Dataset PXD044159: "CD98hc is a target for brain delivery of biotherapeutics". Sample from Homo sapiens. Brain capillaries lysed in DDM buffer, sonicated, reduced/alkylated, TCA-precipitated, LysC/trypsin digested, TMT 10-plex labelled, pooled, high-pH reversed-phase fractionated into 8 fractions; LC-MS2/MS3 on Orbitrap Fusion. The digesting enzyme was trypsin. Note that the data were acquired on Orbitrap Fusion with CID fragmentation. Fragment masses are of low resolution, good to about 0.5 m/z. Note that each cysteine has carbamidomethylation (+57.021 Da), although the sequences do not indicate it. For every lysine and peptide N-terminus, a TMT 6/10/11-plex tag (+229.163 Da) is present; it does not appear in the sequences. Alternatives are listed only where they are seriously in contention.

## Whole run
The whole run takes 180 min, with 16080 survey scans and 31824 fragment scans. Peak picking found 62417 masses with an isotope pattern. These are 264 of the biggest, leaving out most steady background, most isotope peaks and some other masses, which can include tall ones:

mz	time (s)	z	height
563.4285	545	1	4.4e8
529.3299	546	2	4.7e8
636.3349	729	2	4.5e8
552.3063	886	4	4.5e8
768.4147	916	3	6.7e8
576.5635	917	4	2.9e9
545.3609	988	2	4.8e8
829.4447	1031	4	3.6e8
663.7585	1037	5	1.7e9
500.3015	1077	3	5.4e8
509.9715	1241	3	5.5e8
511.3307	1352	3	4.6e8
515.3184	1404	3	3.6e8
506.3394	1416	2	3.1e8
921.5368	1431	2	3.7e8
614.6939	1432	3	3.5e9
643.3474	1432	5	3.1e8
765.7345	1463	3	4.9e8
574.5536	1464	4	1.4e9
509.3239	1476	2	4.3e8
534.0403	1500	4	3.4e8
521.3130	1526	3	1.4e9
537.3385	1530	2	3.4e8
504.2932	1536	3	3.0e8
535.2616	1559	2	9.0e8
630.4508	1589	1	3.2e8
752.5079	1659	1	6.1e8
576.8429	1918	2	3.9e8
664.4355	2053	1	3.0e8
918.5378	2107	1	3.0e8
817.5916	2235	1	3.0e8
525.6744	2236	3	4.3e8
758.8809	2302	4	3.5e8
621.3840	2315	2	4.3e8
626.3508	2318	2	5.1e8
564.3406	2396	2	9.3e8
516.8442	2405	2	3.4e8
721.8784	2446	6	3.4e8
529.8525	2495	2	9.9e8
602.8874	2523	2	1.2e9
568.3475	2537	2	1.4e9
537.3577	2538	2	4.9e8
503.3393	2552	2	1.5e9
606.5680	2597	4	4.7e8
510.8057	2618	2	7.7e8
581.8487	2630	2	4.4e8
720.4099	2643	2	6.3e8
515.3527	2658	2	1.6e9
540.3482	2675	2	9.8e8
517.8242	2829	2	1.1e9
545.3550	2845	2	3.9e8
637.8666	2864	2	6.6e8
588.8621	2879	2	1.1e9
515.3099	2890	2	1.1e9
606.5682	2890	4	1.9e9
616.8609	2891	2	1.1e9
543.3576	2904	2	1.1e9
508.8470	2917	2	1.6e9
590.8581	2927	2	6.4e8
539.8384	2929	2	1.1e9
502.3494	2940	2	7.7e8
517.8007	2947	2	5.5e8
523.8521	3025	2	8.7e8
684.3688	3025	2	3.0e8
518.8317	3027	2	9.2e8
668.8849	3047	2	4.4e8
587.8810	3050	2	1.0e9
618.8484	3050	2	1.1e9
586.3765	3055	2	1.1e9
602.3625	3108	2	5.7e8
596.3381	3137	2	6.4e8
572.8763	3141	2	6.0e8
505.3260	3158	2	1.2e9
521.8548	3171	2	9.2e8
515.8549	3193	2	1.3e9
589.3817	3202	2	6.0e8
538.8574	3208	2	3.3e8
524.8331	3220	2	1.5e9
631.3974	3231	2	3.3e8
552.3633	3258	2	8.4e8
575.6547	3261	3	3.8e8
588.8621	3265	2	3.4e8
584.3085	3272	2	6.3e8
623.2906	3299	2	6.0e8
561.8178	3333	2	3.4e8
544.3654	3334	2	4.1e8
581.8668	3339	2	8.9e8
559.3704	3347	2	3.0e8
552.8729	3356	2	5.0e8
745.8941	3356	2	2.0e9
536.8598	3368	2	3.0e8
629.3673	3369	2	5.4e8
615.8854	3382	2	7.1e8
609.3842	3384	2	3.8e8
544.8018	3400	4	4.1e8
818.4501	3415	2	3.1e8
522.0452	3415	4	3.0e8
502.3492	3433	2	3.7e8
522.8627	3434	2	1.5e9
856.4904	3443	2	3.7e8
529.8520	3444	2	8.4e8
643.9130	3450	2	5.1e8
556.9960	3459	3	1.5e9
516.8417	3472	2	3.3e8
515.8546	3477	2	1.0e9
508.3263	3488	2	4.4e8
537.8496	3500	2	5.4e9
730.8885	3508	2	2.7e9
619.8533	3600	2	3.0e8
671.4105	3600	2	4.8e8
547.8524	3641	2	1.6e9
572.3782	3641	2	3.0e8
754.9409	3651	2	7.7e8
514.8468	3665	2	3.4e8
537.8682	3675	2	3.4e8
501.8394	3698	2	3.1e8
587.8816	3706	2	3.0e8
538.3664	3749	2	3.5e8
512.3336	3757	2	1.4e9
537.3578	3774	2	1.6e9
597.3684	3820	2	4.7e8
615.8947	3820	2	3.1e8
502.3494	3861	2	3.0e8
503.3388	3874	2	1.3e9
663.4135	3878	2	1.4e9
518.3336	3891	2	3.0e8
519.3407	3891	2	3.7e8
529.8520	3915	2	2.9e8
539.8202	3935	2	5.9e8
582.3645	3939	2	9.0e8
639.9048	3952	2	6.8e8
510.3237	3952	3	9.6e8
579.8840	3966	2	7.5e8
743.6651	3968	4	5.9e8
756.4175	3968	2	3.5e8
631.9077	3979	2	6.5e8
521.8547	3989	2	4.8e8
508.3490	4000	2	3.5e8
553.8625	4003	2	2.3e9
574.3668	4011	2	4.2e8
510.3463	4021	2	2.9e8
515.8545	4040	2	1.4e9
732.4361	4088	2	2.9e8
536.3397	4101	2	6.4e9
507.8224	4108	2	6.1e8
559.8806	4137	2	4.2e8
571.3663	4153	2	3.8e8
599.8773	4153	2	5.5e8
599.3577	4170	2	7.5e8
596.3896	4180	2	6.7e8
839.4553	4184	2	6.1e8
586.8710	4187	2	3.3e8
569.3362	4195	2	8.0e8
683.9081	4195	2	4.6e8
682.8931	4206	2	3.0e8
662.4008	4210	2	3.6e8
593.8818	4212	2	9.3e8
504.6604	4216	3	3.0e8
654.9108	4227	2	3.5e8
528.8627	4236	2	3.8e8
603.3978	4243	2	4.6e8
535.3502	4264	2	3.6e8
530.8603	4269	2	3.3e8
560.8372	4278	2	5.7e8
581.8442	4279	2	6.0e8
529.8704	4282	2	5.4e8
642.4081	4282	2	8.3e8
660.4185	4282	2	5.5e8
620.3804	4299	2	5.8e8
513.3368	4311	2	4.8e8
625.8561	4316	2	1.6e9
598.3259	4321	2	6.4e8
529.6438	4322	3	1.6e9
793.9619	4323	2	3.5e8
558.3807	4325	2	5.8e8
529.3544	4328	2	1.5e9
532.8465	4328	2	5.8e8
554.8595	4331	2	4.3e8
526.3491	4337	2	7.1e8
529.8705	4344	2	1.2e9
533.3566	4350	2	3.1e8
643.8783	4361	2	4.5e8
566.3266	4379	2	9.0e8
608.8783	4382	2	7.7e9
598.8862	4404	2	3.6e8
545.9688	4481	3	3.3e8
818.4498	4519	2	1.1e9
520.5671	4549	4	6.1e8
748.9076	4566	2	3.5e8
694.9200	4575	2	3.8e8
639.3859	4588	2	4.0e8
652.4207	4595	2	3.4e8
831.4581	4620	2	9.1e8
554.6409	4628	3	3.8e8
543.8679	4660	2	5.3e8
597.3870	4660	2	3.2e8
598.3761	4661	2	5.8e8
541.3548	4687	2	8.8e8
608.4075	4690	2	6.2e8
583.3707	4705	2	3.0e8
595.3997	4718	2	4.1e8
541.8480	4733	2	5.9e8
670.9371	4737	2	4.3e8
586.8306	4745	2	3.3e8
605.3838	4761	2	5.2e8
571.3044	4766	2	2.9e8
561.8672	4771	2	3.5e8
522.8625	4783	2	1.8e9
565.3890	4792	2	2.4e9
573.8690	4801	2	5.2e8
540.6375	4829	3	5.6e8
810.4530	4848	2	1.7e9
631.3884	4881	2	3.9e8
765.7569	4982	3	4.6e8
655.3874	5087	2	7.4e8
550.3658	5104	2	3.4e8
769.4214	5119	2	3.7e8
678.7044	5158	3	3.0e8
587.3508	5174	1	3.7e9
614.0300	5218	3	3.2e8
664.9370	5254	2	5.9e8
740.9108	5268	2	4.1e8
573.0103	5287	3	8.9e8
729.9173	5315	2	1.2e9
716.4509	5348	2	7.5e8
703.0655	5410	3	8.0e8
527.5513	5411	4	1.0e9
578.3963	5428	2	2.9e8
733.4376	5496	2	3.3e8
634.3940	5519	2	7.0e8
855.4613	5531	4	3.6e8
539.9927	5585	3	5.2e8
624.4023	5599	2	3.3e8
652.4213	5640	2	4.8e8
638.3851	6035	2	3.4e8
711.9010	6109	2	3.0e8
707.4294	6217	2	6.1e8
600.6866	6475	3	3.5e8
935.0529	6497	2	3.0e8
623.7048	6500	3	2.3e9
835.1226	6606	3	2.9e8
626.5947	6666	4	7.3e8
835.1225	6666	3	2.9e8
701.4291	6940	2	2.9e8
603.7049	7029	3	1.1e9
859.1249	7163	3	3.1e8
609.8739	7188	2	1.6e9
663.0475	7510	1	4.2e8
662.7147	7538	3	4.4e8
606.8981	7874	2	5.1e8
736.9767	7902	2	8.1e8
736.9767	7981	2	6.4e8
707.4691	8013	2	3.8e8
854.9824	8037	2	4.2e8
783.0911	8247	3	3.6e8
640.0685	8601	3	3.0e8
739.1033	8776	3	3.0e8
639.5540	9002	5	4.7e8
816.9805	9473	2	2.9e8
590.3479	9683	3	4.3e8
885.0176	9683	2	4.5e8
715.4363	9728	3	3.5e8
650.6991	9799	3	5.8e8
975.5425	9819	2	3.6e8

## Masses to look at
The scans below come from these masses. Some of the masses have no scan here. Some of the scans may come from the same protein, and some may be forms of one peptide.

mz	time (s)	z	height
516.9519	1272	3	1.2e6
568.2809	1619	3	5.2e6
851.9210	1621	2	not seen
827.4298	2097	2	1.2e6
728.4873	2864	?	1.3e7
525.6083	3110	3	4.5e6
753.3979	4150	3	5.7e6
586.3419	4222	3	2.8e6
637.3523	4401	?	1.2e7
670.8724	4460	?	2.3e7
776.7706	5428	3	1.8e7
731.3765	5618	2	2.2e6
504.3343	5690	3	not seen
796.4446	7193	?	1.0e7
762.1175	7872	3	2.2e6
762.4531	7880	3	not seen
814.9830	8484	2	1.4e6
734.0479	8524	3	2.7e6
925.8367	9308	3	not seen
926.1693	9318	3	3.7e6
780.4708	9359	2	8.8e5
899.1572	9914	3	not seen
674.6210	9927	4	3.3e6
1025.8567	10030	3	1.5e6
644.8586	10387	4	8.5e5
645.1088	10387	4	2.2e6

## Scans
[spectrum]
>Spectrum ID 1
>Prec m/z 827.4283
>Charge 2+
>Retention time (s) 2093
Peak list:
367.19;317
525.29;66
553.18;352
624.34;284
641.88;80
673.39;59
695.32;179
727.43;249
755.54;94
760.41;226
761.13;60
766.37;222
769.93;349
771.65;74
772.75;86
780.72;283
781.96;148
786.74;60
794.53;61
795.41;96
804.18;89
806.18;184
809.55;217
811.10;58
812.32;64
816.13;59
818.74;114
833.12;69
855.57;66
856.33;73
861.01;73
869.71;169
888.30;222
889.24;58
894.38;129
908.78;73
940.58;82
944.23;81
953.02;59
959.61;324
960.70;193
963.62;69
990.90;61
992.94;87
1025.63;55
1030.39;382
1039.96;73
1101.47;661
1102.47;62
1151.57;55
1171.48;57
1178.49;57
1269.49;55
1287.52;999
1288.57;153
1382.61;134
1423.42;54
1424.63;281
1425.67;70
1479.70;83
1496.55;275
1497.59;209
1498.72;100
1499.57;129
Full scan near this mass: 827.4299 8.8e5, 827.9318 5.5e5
Explained peaks:
y5	673.39
y6	760.41
y7	888.30
y8	959.61
y9	1030.39
y10	1101.47
y11	1287.52
b1	367.19
b2	553.18
b3	624.34
b4	695.32
b5	766.37
b6	894.38
b9	1269.49
b10	1382.61
b11	1479.70
a2	525.29
y7 isotope	889.24
y8 isotope	960.70
y10 isotope	1102.47
y11 isotope	1288.57
Proposed peptides:
* HWAAAQSQCLPR (99%)
Protein: GDH/6PGL endoplasmic bifunctional protein (H6PD, O95479)

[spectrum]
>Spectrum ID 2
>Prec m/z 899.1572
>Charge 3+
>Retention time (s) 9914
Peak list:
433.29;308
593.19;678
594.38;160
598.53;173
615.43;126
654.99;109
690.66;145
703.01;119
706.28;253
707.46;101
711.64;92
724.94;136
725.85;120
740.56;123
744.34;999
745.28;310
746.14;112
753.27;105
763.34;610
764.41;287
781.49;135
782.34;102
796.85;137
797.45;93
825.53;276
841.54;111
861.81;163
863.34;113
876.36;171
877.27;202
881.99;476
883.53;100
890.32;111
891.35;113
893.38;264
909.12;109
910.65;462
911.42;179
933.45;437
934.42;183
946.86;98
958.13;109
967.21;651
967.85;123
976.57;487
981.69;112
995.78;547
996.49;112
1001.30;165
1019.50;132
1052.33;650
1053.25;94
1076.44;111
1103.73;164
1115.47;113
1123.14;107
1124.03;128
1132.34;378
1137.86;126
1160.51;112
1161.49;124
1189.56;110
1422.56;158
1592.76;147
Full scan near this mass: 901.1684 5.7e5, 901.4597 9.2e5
Explained peaks:
y2	433.29
y3	593.19
y4	706.28
y5	763.34
y6	876.36
y7	933.45
y9	1103.73
y18^2+	976.57
b4	615.43
b5	744.34
b6	841.54
b12	1422.56
b12^2+	711.64
b13^2+	740.56
b14	1592.76
b14^2+	796.85
b15^2+	825.53
b16^2+	881.99
b17^2+	910.65
b18^2+	967.21
b19^2+	995.78
b20^2+	1052.33
b21^2+	1132.34
b22^2+	1160.51
b12-H2O^2+	703.01
b18-H2O^2+	958.13
b21-H2O^2+	1123.14
precursor-H2O^3+	893.38
y3 isotope	594.38
y4 isotope	707.46
b5 isotope	745.28
y5 isotope	764.41
y7 isotope	934.42
Proposed peptides:
* SVAQEPGPPCGLGLGLGLGLCGK (99%)
Protein: Nitric oxide synthase 3 (NOS3, P29474)

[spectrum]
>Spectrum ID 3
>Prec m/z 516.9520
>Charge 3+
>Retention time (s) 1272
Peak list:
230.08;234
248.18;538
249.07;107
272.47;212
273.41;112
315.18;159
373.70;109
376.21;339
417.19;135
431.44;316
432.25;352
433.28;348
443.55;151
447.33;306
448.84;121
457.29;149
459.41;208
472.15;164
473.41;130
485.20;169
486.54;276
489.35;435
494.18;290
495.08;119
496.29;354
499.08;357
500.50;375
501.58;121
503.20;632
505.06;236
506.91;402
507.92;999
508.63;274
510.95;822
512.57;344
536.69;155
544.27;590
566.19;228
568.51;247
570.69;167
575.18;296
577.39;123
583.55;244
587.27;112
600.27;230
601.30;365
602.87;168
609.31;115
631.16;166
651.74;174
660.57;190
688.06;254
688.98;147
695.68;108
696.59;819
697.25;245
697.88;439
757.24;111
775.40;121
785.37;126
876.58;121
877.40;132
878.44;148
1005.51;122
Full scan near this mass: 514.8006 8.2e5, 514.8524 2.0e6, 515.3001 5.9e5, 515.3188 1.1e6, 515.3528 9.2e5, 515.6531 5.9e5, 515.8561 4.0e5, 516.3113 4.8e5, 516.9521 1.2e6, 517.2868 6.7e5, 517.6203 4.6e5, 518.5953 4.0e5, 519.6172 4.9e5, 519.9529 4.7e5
Explained peaks:
y1	376.21
y2	447.33
y3	544.27
y4	631.16
y6	775.40
b5^2+	431.44
b7	1005.51
b7^2+	503.20
b9^2+	587.27
precursor-H2O^3+	510.95
Proposed peptides:
* RCPMSGSPAK (99%)
Protein: Mitogen-activated protein kinase kinase kinase kinase 3 (MAP4K3, Q8IVH8)

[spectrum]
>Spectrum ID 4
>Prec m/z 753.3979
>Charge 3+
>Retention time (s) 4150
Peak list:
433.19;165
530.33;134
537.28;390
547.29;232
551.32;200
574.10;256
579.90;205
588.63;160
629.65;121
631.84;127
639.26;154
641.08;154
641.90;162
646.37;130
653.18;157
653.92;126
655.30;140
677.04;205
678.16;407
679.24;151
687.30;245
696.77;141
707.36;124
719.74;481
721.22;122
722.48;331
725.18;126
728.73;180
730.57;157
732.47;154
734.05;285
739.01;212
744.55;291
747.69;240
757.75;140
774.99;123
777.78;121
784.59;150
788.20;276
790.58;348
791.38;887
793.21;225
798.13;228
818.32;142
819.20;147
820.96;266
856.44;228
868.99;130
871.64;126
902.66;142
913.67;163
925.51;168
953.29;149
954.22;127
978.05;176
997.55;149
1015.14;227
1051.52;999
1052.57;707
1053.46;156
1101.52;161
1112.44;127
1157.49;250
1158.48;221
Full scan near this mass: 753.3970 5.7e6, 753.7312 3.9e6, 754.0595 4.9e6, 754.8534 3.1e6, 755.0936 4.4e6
Explained peaks:
y2	433.19
y3	547.29
y4	678.16
y5	793.21
y6	953.29
y8	1157.49
b6	1101.52
b7^2+	579.90
b8^2+	653.18
b10^2+	791.38
b11^2+	856.44
Proposed peptides:
* GKPCTVGFCDMNGK (99%)
Protein: Disintegrin and metalloproteinase domain-containing protein 17 (ADAM17, P78536)

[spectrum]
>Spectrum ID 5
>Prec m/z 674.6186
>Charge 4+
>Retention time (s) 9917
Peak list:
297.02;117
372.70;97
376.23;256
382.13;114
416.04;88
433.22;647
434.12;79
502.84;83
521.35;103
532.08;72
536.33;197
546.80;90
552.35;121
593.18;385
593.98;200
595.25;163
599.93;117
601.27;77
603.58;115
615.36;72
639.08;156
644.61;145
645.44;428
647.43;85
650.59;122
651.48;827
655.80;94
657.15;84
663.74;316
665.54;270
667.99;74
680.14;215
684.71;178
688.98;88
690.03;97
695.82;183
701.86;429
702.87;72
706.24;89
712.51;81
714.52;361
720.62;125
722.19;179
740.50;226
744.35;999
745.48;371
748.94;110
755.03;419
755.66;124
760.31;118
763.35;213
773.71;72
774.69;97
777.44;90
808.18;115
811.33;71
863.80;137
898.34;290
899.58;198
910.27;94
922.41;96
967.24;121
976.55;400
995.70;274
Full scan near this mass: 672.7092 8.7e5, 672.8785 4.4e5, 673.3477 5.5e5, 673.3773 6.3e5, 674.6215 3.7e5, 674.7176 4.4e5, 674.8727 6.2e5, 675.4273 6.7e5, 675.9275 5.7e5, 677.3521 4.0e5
Same neutral mass as scan 2, in a different charge state and at about the same time. Recurring here: scan 2's b13^2+, b18^2+, b19^2+, y2, y3, y4, y5 and y18^2+.
Explained peaks:
y1	376.23
y2	433.22
y3	593.18
y4	706.24
y5	763.35
y5^2+	382.13
y9^2+	552.35
y18^2+	976.55
b4	615.36
b5	744.35
b7	898.34
b11^2+	655.80
b13^2+	740.50
b18^2+	967.24
b19^2+	995.70
y2 isotope	434.12
b5 isotope	745.48
Proposed peptides:
* SVAQEPGPPCGLGLGLGLGLCGK (90%)
Protein: Nitric oxide synthase 3 (NOS3, P29474)

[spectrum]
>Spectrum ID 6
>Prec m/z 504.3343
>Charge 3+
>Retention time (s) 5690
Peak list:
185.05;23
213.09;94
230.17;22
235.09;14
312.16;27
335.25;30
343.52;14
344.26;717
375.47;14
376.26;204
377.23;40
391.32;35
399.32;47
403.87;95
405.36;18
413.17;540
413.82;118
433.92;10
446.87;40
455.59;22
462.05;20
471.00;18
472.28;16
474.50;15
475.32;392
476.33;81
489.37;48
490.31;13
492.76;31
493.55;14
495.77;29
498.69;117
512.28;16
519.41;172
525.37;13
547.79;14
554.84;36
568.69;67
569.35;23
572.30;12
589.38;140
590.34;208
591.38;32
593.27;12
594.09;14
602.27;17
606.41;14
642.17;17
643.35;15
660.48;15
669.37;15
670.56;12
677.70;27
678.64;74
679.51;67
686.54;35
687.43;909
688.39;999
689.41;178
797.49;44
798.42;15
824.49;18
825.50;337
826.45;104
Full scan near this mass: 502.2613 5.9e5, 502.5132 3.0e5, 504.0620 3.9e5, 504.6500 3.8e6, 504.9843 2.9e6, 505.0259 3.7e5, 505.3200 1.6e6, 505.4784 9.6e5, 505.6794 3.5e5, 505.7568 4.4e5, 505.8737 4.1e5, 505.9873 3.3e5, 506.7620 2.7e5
Explained peaks:
y1	376.26
y8^2+	554.84
y9^2+	590.34
b5^2+	335.25
b6	825.50
b6^2+	413.17
b8^2+	519.41
y3-NH3	569.35
y1 isotope	377.23
b6 isotope	826.45
Proposed peptides:
* TALGPRVLPK isolated at M+1 (99%)
Protein: Arf-GAP with SH3 domain, ANK repeat and PH domain-containing protein 1 (ASAP1, Q9ULH1)

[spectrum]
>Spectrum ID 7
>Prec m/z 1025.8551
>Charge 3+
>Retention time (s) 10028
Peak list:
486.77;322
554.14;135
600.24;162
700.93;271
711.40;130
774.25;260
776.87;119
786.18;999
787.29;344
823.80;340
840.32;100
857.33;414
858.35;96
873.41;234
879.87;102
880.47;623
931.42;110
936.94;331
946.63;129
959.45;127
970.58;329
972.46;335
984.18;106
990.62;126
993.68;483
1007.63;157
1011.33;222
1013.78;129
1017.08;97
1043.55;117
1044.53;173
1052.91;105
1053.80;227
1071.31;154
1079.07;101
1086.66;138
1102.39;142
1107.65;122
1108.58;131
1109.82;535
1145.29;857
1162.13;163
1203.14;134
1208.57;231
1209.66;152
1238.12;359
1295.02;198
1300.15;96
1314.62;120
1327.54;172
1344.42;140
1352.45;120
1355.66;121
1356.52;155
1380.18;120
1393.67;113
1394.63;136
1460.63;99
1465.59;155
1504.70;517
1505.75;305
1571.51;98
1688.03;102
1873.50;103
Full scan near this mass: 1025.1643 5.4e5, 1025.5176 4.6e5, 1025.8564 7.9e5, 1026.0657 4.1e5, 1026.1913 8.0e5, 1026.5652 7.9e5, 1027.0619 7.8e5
Explained peaks:
y5	600.24
y7	857.33
y8	970.58
y9	1107.65
y9^2+	554.14
y10	1208.57
y11	1355.66
y16^2+	936.94
y17^2+	1017.08
y18^2+	1052.91
y19^2+	1102.39
y24^2+	1380.18
b5	774.25
b6	873.41
b7	972.46
b7^2+	486.77
b8	1043.55
b12	1504.70
b17^2+	1053.80
b18^2+	1109.82
b19^2+	1145.29
b21^2+	1295.02
b22^2+	1352.45
y7-NH3	840.32
y23-H2O^2+	1314.62
b17-H2O^2+	1044.53
b23-H2O^2+	1393.67
y13^2+ or y6	786.18
y7 isotope	858.35
y10 isotope	1209.66
b12 isotope	1505.75
Proposed peptides:
* SINTEVVACSVDSQ(deam)FTHLAWINTPR (80%)
* SINTEVVACSVDSQFTHLAWINTPR isolated at M+1 (5%)
A deamidated peptide is hard to tell from a heavier isotope of the unmodified one.
Protein: Peroxiredoxin-4 (PRDX4, Q13162)

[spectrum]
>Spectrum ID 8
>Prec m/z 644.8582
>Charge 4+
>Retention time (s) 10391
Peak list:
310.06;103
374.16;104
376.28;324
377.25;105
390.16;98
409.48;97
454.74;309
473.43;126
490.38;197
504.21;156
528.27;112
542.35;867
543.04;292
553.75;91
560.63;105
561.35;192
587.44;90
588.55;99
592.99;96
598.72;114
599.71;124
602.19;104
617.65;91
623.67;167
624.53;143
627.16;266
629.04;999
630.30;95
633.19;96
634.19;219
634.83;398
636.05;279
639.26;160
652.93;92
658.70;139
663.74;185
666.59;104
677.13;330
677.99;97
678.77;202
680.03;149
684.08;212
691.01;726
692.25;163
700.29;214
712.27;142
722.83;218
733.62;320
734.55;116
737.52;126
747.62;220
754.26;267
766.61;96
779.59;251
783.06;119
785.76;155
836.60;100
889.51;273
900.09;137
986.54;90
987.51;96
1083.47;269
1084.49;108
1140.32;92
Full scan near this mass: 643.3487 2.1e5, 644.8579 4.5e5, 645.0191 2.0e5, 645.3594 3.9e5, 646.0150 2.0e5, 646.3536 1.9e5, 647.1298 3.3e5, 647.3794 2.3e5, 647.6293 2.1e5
Explained peaks:
y7	889.51
y8	986.54
y9	1083.47
y9^2+	542.35
y10^2+	598.72
y13^2+	785.76
b5	779.59
b6^2+	454.74
b9^2+	634.83
b10^2+	691.01
b11^2+	747.62
y9 isotope	1084.49
Proposed peptides:
* LEAVHEVLM(ox)LLPPAHYETLR (99%)
Protein: Beta-chimaerin (CHN2, P52757)

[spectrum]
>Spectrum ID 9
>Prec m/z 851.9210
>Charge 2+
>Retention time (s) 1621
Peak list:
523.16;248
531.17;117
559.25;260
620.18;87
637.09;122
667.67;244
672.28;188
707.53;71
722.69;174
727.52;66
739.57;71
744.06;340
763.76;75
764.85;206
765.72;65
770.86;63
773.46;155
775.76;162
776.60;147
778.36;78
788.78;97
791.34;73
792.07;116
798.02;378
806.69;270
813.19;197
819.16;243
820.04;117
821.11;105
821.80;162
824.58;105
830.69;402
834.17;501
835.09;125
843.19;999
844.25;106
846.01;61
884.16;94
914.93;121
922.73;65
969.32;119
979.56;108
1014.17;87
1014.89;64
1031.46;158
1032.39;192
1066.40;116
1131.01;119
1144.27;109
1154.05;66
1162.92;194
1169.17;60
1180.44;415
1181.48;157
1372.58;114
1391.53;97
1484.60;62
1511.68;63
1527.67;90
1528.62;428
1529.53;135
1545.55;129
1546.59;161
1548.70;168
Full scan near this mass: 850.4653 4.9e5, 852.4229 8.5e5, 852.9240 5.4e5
Explained peaks:
y4	523.16
y5	637.09
y7	884.16
y8	1031.46
y11	1372.58
b3	559.25
b4	672.28
b7	1066.40
b8	1180.44
b10	1391.53
b11	1528.62
b11^2+	764.85
y5-NH3	620.18
b11-NH3	1511.68
a3	531.17
a5	791.34
precursor-H2O^2+	843.19
b8 isotope	1181.48
b11 isotope	1529.53
Proposed peptides:
* TNNIFCSNPNHR (99%)
Protein: Protein PML (PML, P29590)

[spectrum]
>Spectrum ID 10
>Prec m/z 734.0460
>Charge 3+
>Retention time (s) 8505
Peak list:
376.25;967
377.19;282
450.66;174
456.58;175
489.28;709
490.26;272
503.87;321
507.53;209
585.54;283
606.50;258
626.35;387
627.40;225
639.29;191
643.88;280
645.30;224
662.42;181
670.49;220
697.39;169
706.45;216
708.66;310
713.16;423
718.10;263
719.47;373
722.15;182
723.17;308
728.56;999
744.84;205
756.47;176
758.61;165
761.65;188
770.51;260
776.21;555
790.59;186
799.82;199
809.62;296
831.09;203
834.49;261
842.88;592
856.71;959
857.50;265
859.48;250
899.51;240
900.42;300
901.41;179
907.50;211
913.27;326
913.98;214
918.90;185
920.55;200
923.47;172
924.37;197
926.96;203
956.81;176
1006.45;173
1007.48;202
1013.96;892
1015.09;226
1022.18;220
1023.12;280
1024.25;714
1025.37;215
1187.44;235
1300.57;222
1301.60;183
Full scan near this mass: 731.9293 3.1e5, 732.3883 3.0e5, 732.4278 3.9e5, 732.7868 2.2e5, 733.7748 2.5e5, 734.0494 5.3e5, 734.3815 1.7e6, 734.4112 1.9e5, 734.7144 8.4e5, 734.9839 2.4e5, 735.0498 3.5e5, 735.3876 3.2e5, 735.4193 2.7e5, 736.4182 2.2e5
Explained peaks:
y1	376.25
y2	489.28
y3	626.35
y5	900.42
y5^2+	450.66
y8^2+	639.29
y9^2+	713.16
y11^2+	842.88
b4	645.30
b5	776.21
b6	923.47
b8	1187.44
b9	1300.57
b12^2+	856.71
b13^2+	913.27
b7-H2O	1006.45
b7-H2O^2+	503.87
y1 isotope	377.19
y2 isotope	490.26
y5 isotope	901.41
b9 isotope	1301.60
Proposed peptides:
* SAQEMFTYICNHIK (99%)
Protein: Nitric oxide synthase 3 (NOS3, P29474)

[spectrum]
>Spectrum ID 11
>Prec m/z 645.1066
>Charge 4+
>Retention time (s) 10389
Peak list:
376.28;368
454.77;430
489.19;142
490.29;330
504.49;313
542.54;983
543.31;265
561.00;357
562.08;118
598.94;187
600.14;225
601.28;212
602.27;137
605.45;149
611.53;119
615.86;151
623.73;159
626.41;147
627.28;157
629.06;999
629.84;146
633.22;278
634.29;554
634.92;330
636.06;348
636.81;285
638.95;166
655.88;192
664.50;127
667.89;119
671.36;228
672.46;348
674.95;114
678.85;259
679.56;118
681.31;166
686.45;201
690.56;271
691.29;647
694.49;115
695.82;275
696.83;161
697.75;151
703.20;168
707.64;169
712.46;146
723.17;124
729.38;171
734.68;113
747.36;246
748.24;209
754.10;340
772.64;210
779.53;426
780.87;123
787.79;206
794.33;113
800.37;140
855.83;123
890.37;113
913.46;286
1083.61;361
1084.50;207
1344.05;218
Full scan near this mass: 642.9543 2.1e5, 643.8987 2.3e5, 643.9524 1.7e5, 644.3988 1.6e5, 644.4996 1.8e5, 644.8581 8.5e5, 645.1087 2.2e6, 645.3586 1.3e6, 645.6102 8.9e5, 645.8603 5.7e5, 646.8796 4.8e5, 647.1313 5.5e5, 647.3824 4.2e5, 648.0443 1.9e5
Explained peaks:
y5	681.31
y9	1083.61
y9^2+	542.54
y10^2+	598.94
y12^2+	729.38
y15^3+	600.14
y17^3+	678.85
b5	779.53
b6^2+	454.77
b7^2+	504.49
b8^2+	561.00
b9^2+	634.29
b10^2+	691.29
b11^2+	747.36
y6-H2O	800.37
y9 isotope	1084.50
Proposed peptides:
* LEAVHEVLM(ox)LLPPAHYETLR isolated at M+1 (75%)
* other (25%)
Protein: Beta-chimaerin (CHN2, P52757), if the peptide is right

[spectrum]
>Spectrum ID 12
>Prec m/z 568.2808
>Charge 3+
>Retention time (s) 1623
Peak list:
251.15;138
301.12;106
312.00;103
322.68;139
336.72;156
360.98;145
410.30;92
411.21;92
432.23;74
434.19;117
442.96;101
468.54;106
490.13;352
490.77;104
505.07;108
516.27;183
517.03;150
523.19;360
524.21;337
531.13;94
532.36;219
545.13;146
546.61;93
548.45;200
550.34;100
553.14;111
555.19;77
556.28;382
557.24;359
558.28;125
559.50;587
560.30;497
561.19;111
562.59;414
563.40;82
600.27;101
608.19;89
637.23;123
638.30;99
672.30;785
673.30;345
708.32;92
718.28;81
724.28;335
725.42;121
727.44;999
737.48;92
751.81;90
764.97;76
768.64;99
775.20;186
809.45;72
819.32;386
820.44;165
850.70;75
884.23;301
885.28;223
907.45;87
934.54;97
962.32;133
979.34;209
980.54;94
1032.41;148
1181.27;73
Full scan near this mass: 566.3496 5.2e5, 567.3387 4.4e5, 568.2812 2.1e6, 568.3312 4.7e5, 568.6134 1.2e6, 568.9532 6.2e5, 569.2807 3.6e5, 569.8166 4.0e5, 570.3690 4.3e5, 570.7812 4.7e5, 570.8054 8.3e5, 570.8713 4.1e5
Same neutral mass as scan 9, at another charge and at about the same time. Shared peaks include that scan's b4, b11^2+, y4, y5 and y7.
Explained peaks:
y2	312.00
y4	523.19
y5	637.23
y6	724.28
y7	884.23
y7^2+	442.96
y8^2+	516.27
b4	672.30
b5	819.32
b6	979.34
b6^2+	490.13
b11^2+	764.97
precursor-H2O^3+	562.59
b4 isotope	673.30
y6 isotope	725.42
b5 isotope	820.44
b6 isotope	980.54
Proposed peptides:
* TNNIFCSNPNHR (99%)
Protein: Protein PML (PML, P29590)

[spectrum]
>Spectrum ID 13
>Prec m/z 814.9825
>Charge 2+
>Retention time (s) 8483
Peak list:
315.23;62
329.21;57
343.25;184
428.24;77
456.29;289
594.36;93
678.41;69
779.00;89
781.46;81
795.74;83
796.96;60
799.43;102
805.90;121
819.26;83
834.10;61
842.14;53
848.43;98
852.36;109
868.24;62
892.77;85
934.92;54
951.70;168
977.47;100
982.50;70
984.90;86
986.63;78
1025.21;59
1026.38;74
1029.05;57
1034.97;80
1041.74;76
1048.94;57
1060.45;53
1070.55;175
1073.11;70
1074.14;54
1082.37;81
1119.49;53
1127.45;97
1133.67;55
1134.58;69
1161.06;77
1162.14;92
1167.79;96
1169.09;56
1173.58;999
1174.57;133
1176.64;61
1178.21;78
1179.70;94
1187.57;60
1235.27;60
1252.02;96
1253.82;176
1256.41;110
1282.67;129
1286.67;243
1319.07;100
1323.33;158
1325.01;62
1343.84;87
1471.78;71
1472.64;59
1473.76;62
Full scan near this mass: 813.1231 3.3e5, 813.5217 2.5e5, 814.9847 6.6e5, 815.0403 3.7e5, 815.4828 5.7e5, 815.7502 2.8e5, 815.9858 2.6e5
Explained peaks:
y3	329.21
y4	428.24
y6	678.41
y8	848.43
y9	977.47
y11	1173.58
y12	1286.67
b1	343.25
b2	456.29
b5	781.46
b6	852.36
b7	951.70
b10-H2O	1282.67
a1	315.23
precursor-H2O^2+	805.90
y11 isotope	1174.57
Proposed peptides:
* LLPVEAVYSVPGR (99%)
Protein: Elongation factor Tu, mitochondrial (TUFM, P49411)

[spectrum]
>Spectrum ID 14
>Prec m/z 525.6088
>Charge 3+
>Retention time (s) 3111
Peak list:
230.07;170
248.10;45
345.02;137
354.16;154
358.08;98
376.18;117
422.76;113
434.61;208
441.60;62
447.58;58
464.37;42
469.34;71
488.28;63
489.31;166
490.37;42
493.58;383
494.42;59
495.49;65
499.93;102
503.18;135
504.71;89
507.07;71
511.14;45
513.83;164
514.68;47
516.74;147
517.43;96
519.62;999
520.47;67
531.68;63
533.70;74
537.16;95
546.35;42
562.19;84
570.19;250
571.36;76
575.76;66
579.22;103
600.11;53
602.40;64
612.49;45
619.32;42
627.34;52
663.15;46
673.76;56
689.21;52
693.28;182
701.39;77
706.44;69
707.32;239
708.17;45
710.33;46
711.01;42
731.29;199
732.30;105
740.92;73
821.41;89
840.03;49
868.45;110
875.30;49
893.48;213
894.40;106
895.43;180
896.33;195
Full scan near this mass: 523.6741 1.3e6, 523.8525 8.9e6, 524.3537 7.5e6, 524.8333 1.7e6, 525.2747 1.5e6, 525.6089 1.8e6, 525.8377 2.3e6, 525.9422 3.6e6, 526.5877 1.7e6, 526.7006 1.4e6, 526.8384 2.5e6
Explained peaks:
y3	469.34
y4	570.19
y5	707.32
y5^2+	354.16
y6^2+	422.76
b2	489.31
b3	602.40
b4	731.29
b5	868.45
b5^2+	434.61
b6^2+	503.18
b8^2+	627.34
precursor-H2O^3+	519.62
b2 isotope	490.37
y4 isotope	571.36
y5 isotope	708.17
b4 isotope	732.30
Proposed peptides:
* VCIEHHTFFR (99%)
Protein: Band 4.1-like protein 1 (EPB41L1, Q9H4G0)

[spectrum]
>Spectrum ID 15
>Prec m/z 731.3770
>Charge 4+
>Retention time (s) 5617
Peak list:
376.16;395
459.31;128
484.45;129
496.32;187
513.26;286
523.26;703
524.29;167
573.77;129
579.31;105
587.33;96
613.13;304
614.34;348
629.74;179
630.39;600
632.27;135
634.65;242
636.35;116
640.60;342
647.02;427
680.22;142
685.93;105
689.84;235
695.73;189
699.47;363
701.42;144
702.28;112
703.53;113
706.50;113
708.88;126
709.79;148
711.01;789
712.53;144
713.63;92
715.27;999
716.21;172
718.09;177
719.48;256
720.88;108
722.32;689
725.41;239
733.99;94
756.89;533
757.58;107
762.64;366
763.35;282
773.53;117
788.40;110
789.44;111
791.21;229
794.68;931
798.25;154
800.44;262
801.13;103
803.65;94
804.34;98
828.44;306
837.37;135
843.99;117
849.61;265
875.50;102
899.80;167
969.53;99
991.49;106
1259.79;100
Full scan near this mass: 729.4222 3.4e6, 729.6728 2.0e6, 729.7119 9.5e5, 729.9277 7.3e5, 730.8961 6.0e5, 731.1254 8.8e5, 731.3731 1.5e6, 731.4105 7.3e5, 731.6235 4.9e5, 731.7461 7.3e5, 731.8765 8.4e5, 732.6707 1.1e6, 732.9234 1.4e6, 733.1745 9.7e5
Explained peaks: no ion series assigned
Proposed peptides: none found

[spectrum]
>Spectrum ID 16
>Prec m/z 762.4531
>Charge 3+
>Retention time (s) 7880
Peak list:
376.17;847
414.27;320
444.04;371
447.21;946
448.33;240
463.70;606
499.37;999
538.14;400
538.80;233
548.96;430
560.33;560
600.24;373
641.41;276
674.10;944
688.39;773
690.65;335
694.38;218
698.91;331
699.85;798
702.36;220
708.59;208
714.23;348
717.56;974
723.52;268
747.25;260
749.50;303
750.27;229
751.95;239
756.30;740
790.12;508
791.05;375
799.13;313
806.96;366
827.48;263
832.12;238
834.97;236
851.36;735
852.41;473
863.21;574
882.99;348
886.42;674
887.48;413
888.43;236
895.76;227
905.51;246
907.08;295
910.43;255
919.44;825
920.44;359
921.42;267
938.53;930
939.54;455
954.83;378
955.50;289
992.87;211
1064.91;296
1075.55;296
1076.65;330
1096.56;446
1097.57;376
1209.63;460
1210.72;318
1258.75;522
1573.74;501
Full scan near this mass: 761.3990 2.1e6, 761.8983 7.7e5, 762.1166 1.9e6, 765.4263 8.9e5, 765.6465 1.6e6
Explained peaks:
y1	376.17
y2	447.21
y3	560.33
y4	688.39
y5	851.36
y6	938.53
y7	1075.55
y16^2+	992.87
b4	600.24
b6	827.48
b8^2+	499.37
b9	1096.56
b9^2+	548.96
b10	1209.63
b11^2+	674.10
b12^2+	717.56
b13^2+	799.13
b14^2+	863.21
b15^2+	919.44
b16^2+	954.83
b12-H2O^2+	708.59
b15-H2O^2+	910.43
precursor-H2O^3+	756.30
y2 isotope	448.33
y5 isotope	852.41
y6 isotope	939.54
b9 isotope	1097.57
b10 isotope	1210.72
Proposed peptides:
* AAVEINVAVLHSYQLAK isolated at M+1 (99%)
Protein: Nitric oxide synthase 3 (NOS3, P29474)

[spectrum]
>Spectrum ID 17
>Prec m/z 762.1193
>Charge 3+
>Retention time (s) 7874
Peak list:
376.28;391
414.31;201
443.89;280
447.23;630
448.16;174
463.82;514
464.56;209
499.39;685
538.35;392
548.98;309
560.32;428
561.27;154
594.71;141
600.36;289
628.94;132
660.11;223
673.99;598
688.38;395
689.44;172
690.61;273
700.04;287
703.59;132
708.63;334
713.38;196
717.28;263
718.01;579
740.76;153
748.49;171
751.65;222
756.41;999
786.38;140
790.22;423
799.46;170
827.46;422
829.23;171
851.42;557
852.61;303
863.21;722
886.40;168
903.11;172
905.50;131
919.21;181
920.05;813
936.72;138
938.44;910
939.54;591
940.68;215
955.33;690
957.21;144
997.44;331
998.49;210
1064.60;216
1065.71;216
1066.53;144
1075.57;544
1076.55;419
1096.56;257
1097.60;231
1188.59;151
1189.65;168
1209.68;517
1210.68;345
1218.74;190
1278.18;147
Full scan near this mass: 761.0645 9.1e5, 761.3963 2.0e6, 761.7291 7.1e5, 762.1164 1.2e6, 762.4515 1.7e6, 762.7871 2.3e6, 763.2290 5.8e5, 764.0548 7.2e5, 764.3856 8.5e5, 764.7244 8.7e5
Explained peaks:
y1	376.28
y2	447.23
y3	560.32
y4	688.38
y5	851.42
y6	938.44
y7	1075.57
y7^2+	538.35
y8	1188.59
y8^2+	594.71
y12^2+	786.38
y15^2+	957.21
b4	600.36
b5	713.38
b6	827.46
b8	997.44
b8^2+	499.39
b9	1096.56
b9^2+	548.98
b10	1209.68
b11^2+	673.99
b12^2+	717.28
b14^2+	863.21
b16^2+	955.33
precursor-H2O^3+	756.41
y2 isotope	448.16
y3 isotope	561.27
y4 isotope	689.44
y5 isotope	852.61
y6 isotope	939.54
b8 isotope	998.49
y7 isotope	1076.55
b10 isotope	1210.68
Proposed peptides:
* AAVEINVAVLHSYQLAK (99%)
Protein: Nitric oxide synthase 3 (NOS3, P29474)

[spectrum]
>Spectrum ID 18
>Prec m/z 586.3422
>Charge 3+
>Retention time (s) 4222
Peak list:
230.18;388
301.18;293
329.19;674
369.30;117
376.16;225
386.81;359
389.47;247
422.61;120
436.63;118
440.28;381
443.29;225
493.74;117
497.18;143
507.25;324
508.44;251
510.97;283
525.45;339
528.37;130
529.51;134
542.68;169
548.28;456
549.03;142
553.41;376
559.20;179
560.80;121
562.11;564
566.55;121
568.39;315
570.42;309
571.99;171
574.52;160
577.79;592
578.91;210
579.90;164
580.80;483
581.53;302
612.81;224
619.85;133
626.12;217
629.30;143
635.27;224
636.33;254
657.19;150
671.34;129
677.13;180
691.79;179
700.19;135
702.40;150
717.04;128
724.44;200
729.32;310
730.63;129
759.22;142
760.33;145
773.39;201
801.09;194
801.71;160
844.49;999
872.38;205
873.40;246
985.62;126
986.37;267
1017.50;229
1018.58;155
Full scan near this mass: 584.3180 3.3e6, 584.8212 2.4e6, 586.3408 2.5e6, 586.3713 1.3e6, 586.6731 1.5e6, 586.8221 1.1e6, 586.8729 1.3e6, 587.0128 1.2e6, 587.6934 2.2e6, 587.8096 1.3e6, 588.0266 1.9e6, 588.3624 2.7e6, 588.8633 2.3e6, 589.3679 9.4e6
Explained peaks:
y1	376.16
y2	507.25
y3	635.27
y4^2+	386.81
y5^2+	443.29
y7^2+	528.37
y11^2+	729.32
b1	301.18
b5	702.40
b6	759.22
b7	872.38
b7^2+	436.63
b8	985.62
b9^2+	562.11
b10^2+	626.12
Proposed peptides:
* ASSNLGIIHQMK (99%)
Protein: Tetratricopeptide repeat protein 28 (TTC28, Q96AY4)

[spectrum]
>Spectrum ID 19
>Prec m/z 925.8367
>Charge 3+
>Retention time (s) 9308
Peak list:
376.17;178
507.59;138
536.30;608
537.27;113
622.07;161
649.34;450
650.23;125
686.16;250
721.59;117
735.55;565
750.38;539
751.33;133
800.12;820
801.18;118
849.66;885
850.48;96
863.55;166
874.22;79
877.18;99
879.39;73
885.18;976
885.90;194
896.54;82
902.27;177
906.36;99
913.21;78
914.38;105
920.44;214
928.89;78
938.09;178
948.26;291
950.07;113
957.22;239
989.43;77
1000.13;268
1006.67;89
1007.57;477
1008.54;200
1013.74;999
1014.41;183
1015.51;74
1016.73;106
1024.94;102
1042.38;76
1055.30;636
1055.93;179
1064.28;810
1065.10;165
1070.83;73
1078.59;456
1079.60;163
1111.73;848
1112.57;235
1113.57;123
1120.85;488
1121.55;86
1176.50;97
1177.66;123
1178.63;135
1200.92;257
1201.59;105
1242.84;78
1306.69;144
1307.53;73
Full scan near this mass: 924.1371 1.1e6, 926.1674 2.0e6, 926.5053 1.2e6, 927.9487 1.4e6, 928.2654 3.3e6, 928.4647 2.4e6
Explained peaks:
y1	376.17
y2	536.30
y3	649.34
y4	750.38
y5	863.55
y6	920.44
y7	1007.57
y8	1078.59
y9	1177.66
y10	1306.69
y15^2+	950.07
b6	1014.41
b8^2+	622.07
b10^2+	735.55
b11^2+	800.12
b12^2+	849.66
b13^2+	885.18
b14^2+	928.89
b15^2+	957.22
b16^2+	1013.74
b17^2+	1064.28
b18^2+	1120.85
b19^2+	1200.92
y7-H2O	989.43
b18-H2O^2+	1111.73
y2 isotope	537.27
y4 isotope	751.33
y7 isotope	1008.54
b6 isotope	1015.51
y8 isotope	1079.60
y10 isotope	1307.53
Proposed peptides:
* AYWQVHLDQVEVASGLTLCK (99%)
Protein: Cathepsin D (CTSD, P07339)

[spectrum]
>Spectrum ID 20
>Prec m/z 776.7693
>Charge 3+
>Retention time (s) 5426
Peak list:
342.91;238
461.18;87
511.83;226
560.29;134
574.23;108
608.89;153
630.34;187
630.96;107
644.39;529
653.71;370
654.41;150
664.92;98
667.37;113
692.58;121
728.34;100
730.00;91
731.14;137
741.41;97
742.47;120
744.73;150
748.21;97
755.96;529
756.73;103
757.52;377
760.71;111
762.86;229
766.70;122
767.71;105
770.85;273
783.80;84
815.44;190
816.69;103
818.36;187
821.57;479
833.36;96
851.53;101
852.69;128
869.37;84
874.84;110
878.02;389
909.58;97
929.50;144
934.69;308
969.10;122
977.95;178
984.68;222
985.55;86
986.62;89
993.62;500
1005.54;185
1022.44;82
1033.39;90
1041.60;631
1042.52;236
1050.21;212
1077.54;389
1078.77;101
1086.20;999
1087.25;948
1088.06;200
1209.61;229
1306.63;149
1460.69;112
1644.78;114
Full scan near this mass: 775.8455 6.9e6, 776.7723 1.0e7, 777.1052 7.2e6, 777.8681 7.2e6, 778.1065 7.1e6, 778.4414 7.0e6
Explained peaks:
y4	461.18
y5	574.23
y7	815.44
y9	1041.60
y11	1209.61
y12	1306.63
y12^2+	653.71
y14	1460.69
y14^2+	731.14
y16	1644.78
y18^2+	929.50
y19^2+	993.62
b4^2+	342.91
b8	1022.44
b8^2+	511.83
b9^2+	560.29
b10^2+	608.89
b11^2+	644.39
b13^2+	757.52
b14^2+	821.57
b15^2+	878.02
b16^2+	934.69
b17^2+	977.95
b19^2+	1077.54
y19-H2O^2+	984.68
b4-NH3	667.37
b6-NH3	851.53
b8-NH3	1005.54
b17-H2O^2+	969.10
precursor-H2O^3+	770.85
y9 isotope	1042.52
Proposed peptides:
* LQGRPSPGPPAPEQLLSQAR (99%)
Protein: Nitric oxide synthase 3 (NOS3, P29474)

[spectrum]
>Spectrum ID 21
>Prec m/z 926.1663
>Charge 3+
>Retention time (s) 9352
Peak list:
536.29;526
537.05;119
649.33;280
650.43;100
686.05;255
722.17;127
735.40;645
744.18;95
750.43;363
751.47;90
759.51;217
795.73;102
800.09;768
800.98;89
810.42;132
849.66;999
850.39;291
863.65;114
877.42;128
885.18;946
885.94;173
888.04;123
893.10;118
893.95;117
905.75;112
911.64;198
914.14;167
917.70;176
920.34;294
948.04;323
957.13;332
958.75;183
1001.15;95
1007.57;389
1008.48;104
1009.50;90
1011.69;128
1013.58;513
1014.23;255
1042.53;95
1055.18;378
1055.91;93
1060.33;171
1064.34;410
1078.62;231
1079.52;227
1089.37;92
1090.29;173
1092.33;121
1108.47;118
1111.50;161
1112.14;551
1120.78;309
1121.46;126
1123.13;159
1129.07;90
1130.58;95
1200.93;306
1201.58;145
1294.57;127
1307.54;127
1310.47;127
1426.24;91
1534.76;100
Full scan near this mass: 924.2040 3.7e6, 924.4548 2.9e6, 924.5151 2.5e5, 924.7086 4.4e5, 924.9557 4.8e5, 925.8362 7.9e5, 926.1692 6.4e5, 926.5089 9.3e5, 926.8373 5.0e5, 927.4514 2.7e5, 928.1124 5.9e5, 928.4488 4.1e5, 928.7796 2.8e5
Explained peaks:
y2	536.29
y3	649.33
y4	750.43
y5	863.65
y7	1007.57
y8	1078.62
b5	877.42
b9^2+	686.05
b10^2+	735.40
b11^2+	800.09
b12^2+	849.66
b13^2+	885.18
b15^2+	957.13
b16^2+	1013.58
b17^2+	1064.34
b18^2+	1120.78
b19^2+	1200.93
b15-H2O^2+	948.04
y3 isotope	650.43
y4 isotope	751.47
y7 isotope	1008.48
Proposed peptides:
* AYWQVHLDQVEVASGLTLCK isolated at M+1 (90%)
Protein: Cathepsin D (CTSD, P07339)

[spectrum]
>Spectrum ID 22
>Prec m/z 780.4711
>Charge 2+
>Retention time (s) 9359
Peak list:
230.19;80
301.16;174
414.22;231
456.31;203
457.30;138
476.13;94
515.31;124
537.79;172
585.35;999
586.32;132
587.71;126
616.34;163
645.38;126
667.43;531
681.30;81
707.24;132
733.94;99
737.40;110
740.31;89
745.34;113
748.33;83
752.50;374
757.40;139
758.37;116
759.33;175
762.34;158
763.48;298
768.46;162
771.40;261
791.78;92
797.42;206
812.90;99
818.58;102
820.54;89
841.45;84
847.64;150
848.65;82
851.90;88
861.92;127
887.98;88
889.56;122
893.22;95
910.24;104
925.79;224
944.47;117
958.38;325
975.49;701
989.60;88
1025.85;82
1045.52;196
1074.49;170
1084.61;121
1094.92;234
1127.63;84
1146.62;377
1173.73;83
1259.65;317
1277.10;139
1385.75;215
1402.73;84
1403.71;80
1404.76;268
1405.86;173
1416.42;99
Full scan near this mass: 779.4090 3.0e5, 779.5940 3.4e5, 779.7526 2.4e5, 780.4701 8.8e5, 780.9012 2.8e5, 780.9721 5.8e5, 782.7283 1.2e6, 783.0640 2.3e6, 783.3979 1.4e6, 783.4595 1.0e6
Explained peaks:
y5	585.35
y7	797.42
y8	944.47
y9	1045.52
y10	1146.62
y11	1259.65
b1	301.16
b2	414.22
b3	515.31
b4	616.34
b5	763.48
b7	975.49
b8	1074.49
b9	1173.73
b11	1385.75
b5-H2O	745.34
precursor-H2O^2+	771.40
y5 isotope	586.32
Proposed peptides:
* ALTTFPDVVLVR (99%)
Protein: N-acetylaspartylglutamate synthase A (RIMKLA, Q8IXN7)

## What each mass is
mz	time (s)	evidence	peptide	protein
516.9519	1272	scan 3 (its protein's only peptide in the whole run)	RCPMSGSPAK	MAP4K3 (rests on one peptide)
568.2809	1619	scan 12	TNNIFCSNPNHR	PML
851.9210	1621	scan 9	TNNIFCSNPNHR	PML
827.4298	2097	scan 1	HWAAAQSQCLPR	H6PD
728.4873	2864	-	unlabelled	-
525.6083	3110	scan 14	VCIEHHTFFR	EPB41L1
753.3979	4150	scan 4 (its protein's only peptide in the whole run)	GKPCTVGFCDMNGK	ADAM17 (rests on one peptide)
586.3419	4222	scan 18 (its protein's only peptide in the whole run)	ASSNLGIIHQMK	TTC28 (rests on one peptide)
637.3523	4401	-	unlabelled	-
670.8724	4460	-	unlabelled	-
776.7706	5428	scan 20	LQGRPSPGPPAPEQLLSQAR	NOS3
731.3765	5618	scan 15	unlabelled	-
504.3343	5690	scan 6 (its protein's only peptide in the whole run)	TALGPRVLPK isolated at M+1	ASAP1 (rests on one peptide)
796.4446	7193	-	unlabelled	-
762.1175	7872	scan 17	AAVEINVAVLHSYQLAK	NOS3
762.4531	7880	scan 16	AAVEINVAVLHSYQLAK isolated at M+1	NOS3
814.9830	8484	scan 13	LLPVEAVYSVPGR	TUFM
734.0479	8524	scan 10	SAQEMFTYICNHIK	NOS3
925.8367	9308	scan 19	AYWQVHLDQVEVASGLTLCK	CTSD
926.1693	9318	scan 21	AYWQVHLDQVEVASGLTLCK isolated at M+1	CTSD
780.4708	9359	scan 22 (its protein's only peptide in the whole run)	ALTTFPDVVLVR	RIMKLA (rests on one peptide)
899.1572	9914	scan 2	SVAQEPGPPCGLGLGLGLGLCGK	NOS3
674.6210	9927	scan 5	SVAQEPGPPCGLGLGLGLGLCGK	NOS3
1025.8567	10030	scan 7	SINTEVVACSVDSQ(deam)FTHLAWINTPR (uncertain)	PRDX4
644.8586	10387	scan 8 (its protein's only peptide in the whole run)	LEAVHEVLM(ox)LLPPAHYETLR	CHN2 (rests on one peptide)
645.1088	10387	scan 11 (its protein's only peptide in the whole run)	LEAVHEVLM(ox)LLPPAHYETLR isolated at M+1 (uncertain)	CHN2, if the peptide is right (rests on one peptide)

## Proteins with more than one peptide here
- Scans 2, 5, 10, 16, 17 and 20: 4 peptides of Nitric oxide synthase 3 (NOS3, P29474). These scans cover residues 6-28, 109-128, 203-216 and 398-414 of its 1203 residues.